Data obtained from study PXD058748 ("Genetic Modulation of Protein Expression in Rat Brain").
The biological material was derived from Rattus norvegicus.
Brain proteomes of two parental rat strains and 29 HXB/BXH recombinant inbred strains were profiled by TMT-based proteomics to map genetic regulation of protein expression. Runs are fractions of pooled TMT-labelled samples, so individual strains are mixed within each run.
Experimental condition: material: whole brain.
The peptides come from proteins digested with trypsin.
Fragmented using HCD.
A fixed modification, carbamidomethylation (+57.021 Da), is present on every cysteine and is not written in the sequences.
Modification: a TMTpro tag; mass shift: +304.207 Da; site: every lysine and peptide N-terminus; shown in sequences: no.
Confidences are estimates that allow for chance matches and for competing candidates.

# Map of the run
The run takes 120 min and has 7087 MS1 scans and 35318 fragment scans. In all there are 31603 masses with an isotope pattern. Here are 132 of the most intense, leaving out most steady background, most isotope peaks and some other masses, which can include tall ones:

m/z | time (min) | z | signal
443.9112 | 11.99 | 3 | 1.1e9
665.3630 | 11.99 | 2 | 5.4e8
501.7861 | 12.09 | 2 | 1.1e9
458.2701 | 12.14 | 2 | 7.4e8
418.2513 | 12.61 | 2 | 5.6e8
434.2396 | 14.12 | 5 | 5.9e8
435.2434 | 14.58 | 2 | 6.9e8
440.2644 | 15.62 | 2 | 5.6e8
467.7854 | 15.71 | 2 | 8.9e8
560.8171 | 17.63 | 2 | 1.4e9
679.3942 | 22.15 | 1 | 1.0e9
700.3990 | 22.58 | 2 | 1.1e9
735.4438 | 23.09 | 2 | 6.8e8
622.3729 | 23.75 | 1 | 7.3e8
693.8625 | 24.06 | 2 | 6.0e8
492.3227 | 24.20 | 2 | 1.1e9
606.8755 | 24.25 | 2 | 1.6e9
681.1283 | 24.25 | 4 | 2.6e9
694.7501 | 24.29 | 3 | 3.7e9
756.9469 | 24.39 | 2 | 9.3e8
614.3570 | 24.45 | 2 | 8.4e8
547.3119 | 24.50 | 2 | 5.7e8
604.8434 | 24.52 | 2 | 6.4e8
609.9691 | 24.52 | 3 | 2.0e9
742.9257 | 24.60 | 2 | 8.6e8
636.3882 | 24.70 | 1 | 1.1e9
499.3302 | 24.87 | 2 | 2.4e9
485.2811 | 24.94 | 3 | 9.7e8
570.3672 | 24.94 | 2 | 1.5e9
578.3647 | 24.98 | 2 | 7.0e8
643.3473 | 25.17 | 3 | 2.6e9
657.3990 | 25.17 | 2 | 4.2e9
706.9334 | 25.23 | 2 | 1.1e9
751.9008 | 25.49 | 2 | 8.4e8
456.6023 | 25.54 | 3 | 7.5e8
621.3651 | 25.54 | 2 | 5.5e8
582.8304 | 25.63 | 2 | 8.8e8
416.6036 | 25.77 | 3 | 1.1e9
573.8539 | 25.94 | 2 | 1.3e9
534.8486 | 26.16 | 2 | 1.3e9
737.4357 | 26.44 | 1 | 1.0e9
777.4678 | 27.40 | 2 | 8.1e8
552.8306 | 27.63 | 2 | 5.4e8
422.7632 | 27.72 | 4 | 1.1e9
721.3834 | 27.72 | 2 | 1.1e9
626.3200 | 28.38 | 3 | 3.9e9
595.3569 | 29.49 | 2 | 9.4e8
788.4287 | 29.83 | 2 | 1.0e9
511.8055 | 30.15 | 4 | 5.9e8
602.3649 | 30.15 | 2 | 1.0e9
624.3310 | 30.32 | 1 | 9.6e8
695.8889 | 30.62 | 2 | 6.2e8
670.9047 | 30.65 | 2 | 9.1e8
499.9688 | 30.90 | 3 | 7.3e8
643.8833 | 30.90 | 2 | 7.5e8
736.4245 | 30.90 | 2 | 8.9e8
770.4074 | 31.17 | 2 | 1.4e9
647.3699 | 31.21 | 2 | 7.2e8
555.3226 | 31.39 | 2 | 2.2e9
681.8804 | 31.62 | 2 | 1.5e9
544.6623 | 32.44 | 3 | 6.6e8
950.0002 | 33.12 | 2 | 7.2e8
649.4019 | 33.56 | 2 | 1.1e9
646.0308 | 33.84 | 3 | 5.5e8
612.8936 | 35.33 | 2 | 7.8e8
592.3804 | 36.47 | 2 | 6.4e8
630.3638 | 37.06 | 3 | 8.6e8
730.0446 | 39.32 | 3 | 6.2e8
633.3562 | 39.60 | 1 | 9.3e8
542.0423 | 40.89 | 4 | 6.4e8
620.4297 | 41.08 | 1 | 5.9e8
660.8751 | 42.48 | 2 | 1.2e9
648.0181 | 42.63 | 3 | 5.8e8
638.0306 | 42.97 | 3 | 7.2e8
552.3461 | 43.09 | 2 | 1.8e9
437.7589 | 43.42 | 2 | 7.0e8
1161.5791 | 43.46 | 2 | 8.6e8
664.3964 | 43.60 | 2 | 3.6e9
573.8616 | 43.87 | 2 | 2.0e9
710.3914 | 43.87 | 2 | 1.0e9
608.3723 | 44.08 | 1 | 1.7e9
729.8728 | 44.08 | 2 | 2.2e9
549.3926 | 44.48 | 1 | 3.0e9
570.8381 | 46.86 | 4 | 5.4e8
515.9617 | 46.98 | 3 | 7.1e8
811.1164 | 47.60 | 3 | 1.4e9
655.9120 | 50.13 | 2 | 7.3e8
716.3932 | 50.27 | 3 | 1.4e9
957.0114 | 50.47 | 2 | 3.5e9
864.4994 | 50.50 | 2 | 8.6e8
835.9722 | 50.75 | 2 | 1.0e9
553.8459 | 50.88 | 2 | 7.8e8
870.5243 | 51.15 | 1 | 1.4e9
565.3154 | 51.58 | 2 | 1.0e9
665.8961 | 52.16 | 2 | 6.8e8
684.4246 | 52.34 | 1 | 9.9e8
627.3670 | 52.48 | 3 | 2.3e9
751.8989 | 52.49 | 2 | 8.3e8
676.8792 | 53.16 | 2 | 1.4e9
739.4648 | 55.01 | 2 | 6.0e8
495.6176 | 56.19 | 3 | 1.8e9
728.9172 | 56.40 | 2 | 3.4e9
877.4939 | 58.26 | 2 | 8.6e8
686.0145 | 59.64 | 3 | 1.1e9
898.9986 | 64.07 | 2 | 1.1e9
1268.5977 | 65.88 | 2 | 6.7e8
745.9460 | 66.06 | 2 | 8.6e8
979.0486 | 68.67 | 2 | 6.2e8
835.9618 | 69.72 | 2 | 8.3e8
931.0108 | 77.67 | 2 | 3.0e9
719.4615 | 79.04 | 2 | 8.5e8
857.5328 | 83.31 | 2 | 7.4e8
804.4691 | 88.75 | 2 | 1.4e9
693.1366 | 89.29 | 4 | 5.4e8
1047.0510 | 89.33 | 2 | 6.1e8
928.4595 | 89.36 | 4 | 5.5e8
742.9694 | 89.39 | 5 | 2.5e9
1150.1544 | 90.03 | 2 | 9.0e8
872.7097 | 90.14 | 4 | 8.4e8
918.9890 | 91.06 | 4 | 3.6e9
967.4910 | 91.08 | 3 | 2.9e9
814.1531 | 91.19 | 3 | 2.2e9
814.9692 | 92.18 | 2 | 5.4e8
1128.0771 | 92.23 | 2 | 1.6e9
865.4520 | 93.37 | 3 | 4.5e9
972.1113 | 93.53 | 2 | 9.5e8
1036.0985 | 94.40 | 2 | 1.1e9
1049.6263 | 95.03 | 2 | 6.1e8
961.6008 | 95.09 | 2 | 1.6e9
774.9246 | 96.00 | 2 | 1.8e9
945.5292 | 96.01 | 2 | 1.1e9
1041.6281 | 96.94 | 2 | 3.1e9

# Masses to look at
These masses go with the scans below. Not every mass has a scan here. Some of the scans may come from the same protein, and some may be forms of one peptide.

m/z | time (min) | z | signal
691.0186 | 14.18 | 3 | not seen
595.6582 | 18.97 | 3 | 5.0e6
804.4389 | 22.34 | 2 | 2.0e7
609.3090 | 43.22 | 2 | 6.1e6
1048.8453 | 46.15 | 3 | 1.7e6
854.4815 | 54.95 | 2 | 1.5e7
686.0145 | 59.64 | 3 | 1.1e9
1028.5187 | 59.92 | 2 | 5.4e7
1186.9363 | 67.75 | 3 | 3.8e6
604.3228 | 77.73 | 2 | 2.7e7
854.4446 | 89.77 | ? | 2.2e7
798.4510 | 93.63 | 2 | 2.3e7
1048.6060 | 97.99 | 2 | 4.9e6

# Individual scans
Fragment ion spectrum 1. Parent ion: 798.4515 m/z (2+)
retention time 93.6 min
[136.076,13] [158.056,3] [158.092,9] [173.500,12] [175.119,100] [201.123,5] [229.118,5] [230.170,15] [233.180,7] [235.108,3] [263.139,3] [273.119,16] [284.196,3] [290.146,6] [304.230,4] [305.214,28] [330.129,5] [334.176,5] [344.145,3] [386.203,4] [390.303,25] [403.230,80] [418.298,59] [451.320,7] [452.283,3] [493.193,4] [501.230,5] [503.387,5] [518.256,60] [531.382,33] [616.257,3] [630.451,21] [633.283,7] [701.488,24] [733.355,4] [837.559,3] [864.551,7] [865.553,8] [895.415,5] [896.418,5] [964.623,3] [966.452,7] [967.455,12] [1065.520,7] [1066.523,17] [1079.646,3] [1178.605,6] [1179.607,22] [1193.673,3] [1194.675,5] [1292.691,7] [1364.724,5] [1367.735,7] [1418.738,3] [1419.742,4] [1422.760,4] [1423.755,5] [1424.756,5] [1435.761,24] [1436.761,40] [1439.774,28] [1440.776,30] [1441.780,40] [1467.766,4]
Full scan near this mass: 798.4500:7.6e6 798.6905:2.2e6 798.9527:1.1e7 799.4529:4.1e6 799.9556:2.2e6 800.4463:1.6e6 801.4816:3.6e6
Top candidate: LIVAYVDDLDR
Estimated confidence: 99%
Annotated peaks: {"175.119": "y1", "290.146": "y2", "403.230": "y3", "518.256": "y4", "633.283": "y5", "895.415": "y7", "966.452": "y8", "1065.520": "y9", "1178.605": "y10", "418.298": "b1", "531.382": "b2", "630.451": "b3", "701.488": "b4", "864.551": "b5", "1193.673": "b8", "158.092": "y1-NH3", "273.119": "y2-NH3", "386.203": "y3-NH3", "501.230": "y4-NH3", "616.257": "y5-NH3", "390.303": "a1", "503.387": "a2", "201.123": "internal-DL-CO", "229.118": "internal-DL", "235.108": "internal-AY", "263.139": "internal-YV", "284.196": "internal-IVA", "330.129": "internal-VDD", "334.176": "internal-VAY", "344.145": "internal-DDL", "493.193": "internal-YVDD", "136.076": "imm. Y", "305.214": "tag ion", "896.418": "y7+i"}

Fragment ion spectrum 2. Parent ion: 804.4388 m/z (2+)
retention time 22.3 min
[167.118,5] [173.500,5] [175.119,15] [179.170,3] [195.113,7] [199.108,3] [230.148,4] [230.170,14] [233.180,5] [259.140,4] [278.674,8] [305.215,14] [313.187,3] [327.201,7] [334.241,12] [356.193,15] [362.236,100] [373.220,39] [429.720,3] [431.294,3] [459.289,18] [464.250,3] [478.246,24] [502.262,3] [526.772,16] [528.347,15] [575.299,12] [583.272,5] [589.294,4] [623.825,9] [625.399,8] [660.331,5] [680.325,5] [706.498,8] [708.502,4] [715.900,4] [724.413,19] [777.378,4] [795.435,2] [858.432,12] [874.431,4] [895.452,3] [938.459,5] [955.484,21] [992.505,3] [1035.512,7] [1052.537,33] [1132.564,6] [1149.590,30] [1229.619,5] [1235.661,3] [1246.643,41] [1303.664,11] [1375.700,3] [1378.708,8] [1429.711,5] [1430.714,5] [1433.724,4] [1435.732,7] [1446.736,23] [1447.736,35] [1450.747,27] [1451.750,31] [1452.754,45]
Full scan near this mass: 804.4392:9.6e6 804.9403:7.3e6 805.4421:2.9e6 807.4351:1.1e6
Top candidate: GPPPPPTASEPTR
Estimated confidence: 99%
Annotated peaks: {"175.119": "y1", "373.220": "y3", "502.262": "y4", "589.294": "y5", "660.331": "y6", "858.432": "y8", "429.720": "y8(2+)", "955.484": "y9", "478.246": "y9(2+)", "1052.537": "y10", "526.772": "y10(2+)", "1149.590": "y11", "575.299": "y11(2+)", "1246.643": "y12", "623.825": "y12(2+)", "362.236": "b1", "459.289": "b2", "1235.661": "b10", "259.140": "y2-NH3", "356.193": "y3-NH3", "938.459": "y9-NH3", "1035.512": "y10-NH3", "1132.564": "y11-NH3", "1229.619": "y12-NH3", "334.241": "a1", "431.294": "a2", "528.347": "a3", "795.435": "precursor-H2O(2+)", "167.118": "internal-PP-CO", "195.113": "internal-PP", "199.108": "internal-PT", "464.250": "internal-PPPTA", "583.272": "internal-PPTASE", "305.215": "tag ion"}

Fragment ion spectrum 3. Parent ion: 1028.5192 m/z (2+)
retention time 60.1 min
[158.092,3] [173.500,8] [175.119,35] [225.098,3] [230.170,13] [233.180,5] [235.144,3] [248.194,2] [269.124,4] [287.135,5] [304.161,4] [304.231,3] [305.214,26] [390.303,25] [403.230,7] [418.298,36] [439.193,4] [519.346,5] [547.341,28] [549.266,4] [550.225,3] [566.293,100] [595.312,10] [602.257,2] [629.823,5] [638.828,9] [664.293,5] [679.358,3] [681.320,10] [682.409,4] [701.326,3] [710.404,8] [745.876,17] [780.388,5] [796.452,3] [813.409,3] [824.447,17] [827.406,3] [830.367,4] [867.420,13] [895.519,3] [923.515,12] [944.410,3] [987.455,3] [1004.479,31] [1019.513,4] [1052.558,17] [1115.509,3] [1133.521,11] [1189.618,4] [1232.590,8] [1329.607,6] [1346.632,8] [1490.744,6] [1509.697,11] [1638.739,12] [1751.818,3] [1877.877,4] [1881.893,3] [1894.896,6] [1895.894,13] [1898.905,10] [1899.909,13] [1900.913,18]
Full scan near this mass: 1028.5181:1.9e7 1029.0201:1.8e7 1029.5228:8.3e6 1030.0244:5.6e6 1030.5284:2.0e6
Top candidate: IEYNVEHSVDYVER
Estimated confidence: 99%
Annotated peaks: {"175.119": "y1", "304.161": "y2", "403.230": "y3", "566.293": "y4", "681.320": "y5", "780.388": "y6", "867.420": "y7", "1004.479": "y8", "1133.521": "y9", "1232.590": "y10", "1346.632": "y11", "1509.697": "y12", "1638.739": "y13", "418.298": "b1", "547.341": "b2", "710.404": "b3", "824.447": "b4", "923.515": "b5", "1052.558": "b6", "1189.618": "b7", "595.312": "b7(2+)", "638.828": "b8(2+)", "1490.744": "b10", "745.876": "b10(2+)", "827.406": "b11(2+)", "158.092": "y1-NH3", "287.135": "y2-NH3", "549.266": "y4-NH3", "664.293": "y5-NH3", "987.455": "y8-NH3", "1115.509": "y9-H2O", "1329.607": "y11-NH3", "629.823": "b8-H2O(2+)", "679.358": "b9-H2O(2+)", "390.303": "a1", "519.346": "a2", "682.409": "a3", "796.452": "a4", "895.519": "a5", "1019.513": "precursor-H2O(2+)", "225.098": "internal-HS", "439.193": "internal-HSVD", "305.214": "tag ion"}

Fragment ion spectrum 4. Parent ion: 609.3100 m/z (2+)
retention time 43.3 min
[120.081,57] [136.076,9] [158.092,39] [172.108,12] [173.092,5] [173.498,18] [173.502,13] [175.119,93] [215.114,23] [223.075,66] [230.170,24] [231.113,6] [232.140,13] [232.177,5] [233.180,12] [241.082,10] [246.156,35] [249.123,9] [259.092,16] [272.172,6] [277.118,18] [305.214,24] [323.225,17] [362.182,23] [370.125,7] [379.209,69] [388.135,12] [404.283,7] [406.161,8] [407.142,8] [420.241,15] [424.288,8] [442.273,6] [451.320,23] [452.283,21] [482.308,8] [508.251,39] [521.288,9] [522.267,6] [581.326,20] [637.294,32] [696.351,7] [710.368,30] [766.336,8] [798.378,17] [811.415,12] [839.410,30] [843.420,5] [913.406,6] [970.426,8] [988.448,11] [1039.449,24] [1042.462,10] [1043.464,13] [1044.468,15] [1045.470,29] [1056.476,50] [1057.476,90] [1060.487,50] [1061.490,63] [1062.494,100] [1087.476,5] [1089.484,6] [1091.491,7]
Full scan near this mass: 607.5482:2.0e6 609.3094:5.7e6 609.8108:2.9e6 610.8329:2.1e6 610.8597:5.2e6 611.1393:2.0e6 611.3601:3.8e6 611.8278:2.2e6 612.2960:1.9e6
Top candidate: DFEFEAR
Estimated confidence: 95%
Annotated peaks: {"175.119": "y1", "246.156": "y2", "522.267": "y4", "798.378": "y6", "420.241": "b1", "696.351": "b3", "843.420": "b4", "158.092": "y1-NH3", "120.081": "imm. F", "305.214": "tag ion"}

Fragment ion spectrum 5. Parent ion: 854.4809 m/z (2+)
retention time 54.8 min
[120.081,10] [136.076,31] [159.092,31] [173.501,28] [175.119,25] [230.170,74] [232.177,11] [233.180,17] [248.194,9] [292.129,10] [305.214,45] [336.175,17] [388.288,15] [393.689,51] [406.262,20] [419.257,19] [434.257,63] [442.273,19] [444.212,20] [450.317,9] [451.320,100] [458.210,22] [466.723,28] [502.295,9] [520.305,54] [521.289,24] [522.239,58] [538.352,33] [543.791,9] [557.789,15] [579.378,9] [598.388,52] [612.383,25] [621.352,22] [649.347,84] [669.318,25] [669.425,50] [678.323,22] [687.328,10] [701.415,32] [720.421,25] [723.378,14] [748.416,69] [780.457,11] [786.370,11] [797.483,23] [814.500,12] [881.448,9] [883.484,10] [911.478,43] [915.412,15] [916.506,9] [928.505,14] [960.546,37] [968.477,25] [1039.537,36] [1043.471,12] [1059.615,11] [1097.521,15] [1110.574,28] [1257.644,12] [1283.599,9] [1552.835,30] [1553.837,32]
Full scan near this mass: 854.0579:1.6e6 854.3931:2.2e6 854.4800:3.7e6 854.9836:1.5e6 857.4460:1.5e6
Top candidate: ESQVYQAFK
Estimated confidence: 99%
Annotated peaks: {"451.320": "y1", "598.388": "y2", "669.425": "y3", "797.483": "y4", "960.546": "y5", "1059.615": "y6", "434.257": "b1", "521.289": "b2", "649.347": "b3", "748.416": "b4", "911.478": "b5", "1039.537": "b6", "1110.574": "b7", "1257.644": "b8", "780.457": "y4-NH3", "406.262": "a1", "621.352": "a3", "720.421": "a4", "883.484": "a5", "292.129": "internal-YQ", "120.081": "imm. F", "136.076": "imm. Y", "305.214": "tag ion"}

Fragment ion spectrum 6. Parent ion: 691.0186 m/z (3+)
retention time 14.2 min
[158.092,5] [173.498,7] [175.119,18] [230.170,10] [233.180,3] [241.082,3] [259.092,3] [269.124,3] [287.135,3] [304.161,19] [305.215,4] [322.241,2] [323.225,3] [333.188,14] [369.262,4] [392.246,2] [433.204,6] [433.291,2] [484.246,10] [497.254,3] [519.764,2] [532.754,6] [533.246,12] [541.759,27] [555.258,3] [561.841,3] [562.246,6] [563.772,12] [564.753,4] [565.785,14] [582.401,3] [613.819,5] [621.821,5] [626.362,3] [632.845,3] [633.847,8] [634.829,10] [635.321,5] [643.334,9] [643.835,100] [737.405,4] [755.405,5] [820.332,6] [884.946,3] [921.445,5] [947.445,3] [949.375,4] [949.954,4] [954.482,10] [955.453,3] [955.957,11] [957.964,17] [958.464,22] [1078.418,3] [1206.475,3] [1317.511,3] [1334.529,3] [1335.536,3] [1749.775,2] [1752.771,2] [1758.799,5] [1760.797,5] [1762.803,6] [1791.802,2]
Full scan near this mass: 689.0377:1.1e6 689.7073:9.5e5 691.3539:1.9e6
Top candidate: KQQEEEEEEER
Estimated confidence: 99%
Annotated peaks: {"175.119": "y1", "304.161": "y2", "433.204": "y3", "562.246": "y4", "820.332": "y6", "949.375": "y7", "1078.418": "y8", "1206.475": "y9", "1334.529": "y10", "369.262": "b1(2+)", "433.291": "b2(2+)", "561.841": "b4(2+)", "626.362": "b5(2+)", "755.405": "b7(2+)", "158.092": "y1-NH3", "287.135": "y2-NH3", "1317.511": "y10-NH3", "305.215": "tag ion", "1335.536": "y10+i"}

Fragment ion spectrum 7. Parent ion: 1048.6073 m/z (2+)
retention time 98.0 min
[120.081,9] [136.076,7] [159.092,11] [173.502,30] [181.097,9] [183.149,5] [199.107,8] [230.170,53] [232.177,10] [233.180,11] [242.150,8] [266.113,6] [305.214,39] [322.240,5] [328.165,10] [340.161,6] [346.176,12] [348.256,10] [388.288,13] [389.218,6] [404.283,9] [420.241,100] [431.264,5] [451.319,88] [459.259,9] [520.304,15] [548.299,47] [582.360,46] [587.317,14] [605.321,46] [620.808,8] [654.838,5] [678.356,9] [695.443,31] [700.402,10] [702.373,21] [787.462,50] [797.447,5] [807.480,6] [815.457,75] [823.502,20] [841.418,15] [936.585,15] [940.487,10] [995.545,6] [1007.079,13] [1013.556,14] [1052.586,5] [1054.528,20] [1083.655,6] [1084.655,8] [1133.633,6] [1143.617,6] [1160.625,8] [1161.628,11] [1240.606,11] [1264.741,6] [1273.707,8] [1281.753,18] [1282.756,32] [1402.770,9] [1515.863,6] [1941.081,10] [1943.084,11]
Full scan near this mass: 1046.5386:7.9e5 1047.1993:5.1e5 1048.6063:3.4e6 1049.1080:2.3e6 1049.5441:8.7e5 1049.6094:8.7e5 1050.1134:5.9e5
Top candidate: DQGPLPTFLQLMK
Estimated confidence: 99%
Annotated peaks: {"451.319": "y1", "582.360": "y2", "695.443": "y3", "823.502": "y4", "936.585": "y5", "1083.655": "y6", "1281.753": "y8", "420.241": "b1", "548.299": "b2", "605.321": "b3", "702.373": "b4", "815.457": "b5", "1013.556": "b7", "1160.625": "b8", "1273.707": "b9", "797.447": "b5-H2O", "995.545": "b7-H2O", "520.304": "a2", "787.462": "a5", "181.097": "internal-PT-H2O", "199.107": "internal-PT", "242.150": "internal-LQ", "328.165": "internal-PTF-H2O", "346.176": "internal-PTF", "389.218": "internal-FLQ", "459.259": "internal-LPTF", "587.317": "internal-PTFLQ", "700.402": "internal-PTFLQL", "120.081": "imm. F", "305.214": "tag ion", "1161.628": "b8+i"}

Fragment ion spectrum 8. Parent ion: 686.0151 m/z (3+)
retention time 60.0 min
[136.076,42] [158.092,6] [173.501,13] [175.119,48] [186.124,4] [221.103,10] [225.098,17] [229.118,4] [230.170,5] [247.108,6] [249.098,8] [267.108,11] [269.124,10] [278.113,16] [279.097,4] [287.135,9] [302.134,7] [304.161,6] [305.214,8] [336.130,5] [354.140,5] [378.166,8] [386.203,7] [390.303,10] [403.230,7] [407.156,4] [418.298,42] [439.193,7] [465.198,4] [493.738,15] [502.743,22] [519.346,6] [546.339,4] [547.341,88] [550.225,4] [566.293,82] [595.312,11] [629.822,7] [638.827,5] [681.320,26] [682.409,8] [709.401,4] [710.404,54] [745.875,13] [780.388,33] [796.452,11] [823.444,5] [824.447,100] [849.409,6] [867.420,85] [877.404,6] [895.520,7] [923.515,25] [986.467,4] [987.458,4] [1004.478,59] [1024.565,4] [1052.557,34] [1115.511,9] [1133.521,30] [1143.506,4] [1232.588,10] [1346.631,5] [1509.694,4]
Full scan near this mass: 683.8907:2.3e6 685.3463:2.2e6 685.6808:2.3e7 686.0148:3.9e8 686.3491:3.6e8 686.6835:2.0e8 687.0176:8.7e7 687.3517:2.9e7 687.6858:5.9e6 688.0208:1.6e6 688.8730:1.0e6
The same neutral mass as scan 3, in a different charge state and at about the same time. Recurring here: scan 3's y5, y6, y7, y8, y9, y10, y11 and y12.
Top candidate: IEYNVEHSVDYVER
Estimated confidence: 99%
Annotated peaks: {"175.119": "y1", "304.161": "y2", "403.230": "y3", "566.293": "y4", "681.320": "y5", "780.388": "y6", "867.420": "y7", "1004.478": "y8", "502.743": "y8(2+)", "1133.521": "y9", "1232.588": "y10", "1346.631": "y11", "1509.694": "y12", "418.298": "b1", "547.341": "b2", "710.404": "b3", "824.447": "b4", "923.515": "b5", "1052.557": "b6", "595.312": "b7(2+)", "638.827": "b8(2+)", "745.875": "b10(2+)", "158.092": "y1-NH3", "287.135": "y2-NH3", "386.203": "y3-NH3", "849.409": "y7-H2O", "986.467": "y8-H2O", "987.458": "y8-NH3", "493.738": "y8-H2O(2+)", "1115.511": "y9-H2O", "629.822": "b8-H2O(2+)", "390.303": "a1", "519.346": "a2", "682.409": "a3", "796.452": "a4", "895.520": "a5", "1024.565": "a6", "225.098": "internal-HS", "229.118": "internal-VE", "249.098": "internal-EH-H2O", "267.108": "internal-EH", "278.113": "internal-YN", "279.097": "internal-DY", "302.134": "internal-SVD", "336.130": "internal-EHS-H2O", "354.140": "internal-EHS", "378.166": "internal-VDY", "407.156": "internal-EYN", "439.193": "internal-HSVD", "465.198": "internal-SVDY", "136.076": "imm. Y", "305.214": "tag ion"}

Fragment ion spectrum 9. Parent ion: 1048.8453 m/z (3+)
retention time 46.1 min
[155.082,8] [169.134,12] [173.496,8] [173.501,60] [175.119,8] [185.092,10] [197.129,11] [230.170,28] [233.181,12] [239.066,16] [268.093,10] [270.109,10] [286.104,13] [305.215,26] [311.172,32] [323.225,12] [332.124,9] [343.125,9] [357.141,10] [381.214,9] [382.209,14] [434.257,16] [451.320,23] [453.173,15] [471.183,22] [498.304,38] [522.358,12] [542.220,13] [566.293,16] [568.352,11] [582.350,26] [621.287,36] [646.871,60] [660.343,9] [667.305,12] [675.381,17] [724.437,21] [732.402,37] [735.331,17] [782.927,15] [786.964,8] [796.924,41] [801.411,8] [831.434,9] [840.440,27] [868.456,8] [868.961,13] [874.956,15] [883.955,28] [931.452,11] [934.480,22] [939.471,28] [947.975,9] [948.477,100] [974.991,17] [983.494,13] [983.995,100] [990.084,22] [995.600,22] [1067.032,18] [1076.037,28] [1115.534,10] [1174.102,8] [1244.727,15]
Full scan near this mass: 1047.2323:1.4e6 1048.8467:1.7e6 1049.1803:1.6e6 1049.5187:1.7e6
Top candidate: EKEPAEGNESSEAPSPVNAM[Oxidation]NSFV
Estimated confidence: 99%
Annotated peaks: {"434.257": "b1", "995.600": "b3", "498.304": "b3(2+)", "582.350": "b5(2+)", "646.871": "b6(2+)", "675.381": "b7(2+)", "732.402": "b8(2+)", "796.924": "b9(2+)", "840.440": "b10(2+)", "883.955": "b11(2+)", "948.477": "b12(2+)", "983.995": "b13(2+)", "1076.037": "b15(2+)", "1174.102": "b17(2+)", "831.434": "b10-H2O(2+)", "874.956": "b11-H2O(2+)", "939.471": "b12-H2O(2+)", "974.991": "b13-H2O(2+)", "1067.032": "b15-H2O(2+)", "169.134": "internal-PV-CO", "185.092": "internal-PS", "197.129": "internal-PV", "311.172": "internal-PVN", "381.214": "internal-PSPV", "382.209": "internal-PVNA", "566.293": "internal-PSPVNA", "305.215": "tag ion"}

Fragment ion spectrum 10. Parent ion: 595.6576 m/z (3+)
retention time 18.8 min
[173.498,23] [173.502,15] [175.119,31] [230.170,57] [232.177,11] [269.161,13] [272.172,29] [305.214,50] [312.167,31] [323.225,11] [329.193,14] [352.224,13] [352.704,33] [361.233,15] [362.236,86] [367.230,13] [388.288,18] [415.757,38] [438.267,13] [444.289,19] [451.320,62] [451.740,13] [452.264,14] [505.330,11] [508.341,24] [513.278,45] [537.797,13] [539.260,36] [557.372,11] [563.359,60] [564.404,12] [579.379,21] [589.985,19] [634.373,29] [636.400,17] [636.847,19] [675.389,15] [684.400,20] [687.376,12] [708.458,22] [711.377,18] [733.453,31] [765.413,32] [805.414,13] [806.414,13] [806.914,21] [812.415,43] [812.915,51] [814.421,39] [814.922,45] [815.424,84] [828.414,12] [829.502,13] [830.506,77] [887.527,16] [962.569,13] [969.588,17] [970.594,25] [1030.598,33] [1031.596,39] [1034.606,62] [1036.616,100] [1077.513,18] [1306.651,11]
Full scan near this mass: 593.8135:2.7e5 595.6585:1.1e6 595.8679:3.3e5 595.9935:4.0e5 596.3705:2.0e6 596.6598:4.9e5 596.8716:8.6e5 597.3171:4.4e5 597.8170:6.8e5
Top candidate: RLEAENGPTPSPGR
Estimated confidence: 90%
Annotated peaks: {"175.119": "y1", "329.193": "y3", "513.278": "y5", "711.377": "y7", "352.224": "b3(2+)", "452.264": "b5(2+)", "537.797": "b7(2+)", "636.847": "b9(2+)", "312.167": "y3-NH3", "557.372": "b2-NH3", "589.985": "precursor-NH3(3+)", "305.214": "tag ion"}

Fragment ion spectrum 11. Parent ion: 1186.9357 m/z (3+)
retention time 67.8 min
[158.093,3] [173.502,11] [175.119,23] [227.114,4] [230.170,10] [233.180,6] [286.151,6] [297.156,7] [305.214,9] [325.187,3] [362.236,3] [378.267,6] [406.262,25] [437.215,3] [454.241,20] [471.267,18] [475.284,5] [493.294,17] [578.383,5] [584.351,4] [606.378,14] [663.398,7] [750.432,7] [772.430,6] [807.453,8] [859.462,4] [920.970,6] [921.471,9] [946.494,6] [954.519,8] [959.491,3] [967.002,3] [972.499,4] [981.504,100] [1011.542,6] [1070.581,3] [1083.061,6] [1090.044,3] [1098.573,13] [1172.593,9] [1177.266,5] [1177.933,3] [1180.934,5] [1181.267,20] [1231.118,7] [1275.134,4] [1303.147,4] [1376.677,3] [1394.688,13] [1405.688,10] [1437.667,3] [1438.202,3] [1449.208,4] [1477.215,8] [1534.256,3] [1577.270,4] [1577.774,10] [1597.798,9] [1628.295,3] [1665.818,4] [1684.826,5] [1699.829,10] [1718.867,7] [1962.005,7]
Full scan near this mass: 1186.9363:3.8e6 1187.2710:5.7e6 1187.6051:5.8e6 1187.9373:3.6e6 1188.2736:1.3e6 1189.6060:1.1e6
Top candidate: TSLGSGFGSPSVTDSRPLNPSTYSSSTLPAQR
Estimated confidence: 99%
Annotated peaks: {"175.119": "y1", "471.267": "y4", "584.351": "y5", "772.430": "y7", "859.462": "y8", "946.494": "y9", "1394.688": "y13", "1718.867": "y16", "1962.005": "y18", "981.504": "y18(2+)", "1231.118": "y23(2+)", "1303.147": "y25(2+)", "1376.677": "y26(2+)", "1477.215": "y29(2+)", "1577.270": "y31(2+)", "406.262": "b1", "493.294": "b2", "606.378": "b3", "663.398": "b4", "750.432": "b5", "807.453": "b6", "954.519": "b7", "1011.542": "b8", "1098.573": "b9", "1597.798": "b14", "1684.826": "b15", "920.970": "b16(2+)", "1083.061": "b19(2+)", "158.093": "y1-NH3", "286.151": "y2-NH3", "454.241": "y4-NH3", "972.499": "y18-H2O(2+)", "475.284": "b2-H2O", "378.267": "a1", "578.383": "a3", "1070.581": "a9", "1180.934": "precursor-H2O(3+)", "1181.267": "precursor-NH3(3+)", "297.156": "internal-PAQ", "325.187": "internal-PLN", "305.214": "tag ion", "921.471": "b16(2+)+i", "1577.774": "y31(2+)+i"}

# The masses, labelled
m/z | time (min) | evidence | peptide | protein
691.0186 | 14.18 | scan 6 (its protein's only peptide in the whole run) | KQQEEEEEEER | Chga (rests on one peptide)
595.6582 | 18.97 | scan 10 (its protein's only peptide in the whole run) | RLEAENGPTPSPGR | Pde4a (rests on one peptide)
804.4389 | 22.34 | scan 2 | GPPPPPTASEPTR | Tcerg1
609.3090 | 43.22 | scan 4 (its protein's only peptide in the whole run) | DFEFEAR | Zc3h10 (rests on one peptide)
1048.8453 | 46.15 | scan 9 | EKEPAEGNESSEAPSPVNAM[Oxidation]NSFV | RCG62174, isoform CRA_b (A6HBE8)
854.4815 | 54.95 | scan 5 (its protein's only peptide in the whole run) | ESQVYQAFK | Suclg2 (rests on one peptide)
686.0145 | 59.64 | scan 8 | IEYNVEHSVDYVER | Stx1b
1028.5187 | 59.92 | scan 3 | IEYNVEHSVDYVER | Stx1b
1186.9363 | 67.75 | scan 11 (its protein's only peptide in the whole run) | TSLGSGFGSPSVTDSRPLNPSTYSSSTLPAQR | Pkp4 (rests on one peptide)
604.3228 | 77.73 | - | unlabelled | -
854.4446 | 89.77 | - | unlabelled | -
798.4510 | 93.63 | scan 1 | LIVAYVDDLDR | Tcerg1
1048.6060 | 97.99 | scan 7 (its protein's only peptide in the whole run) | DQGPLPTFLQLMK | Pnma2 (rests on one peptide)

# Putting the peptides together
- Scans 1 and 2: 2 peptides of Transcription elongation regulator 1 (Tcerg1, A0ABK0LU61). These scans cover residues 1081-1091 and 1093-1105 of its 1109 residues.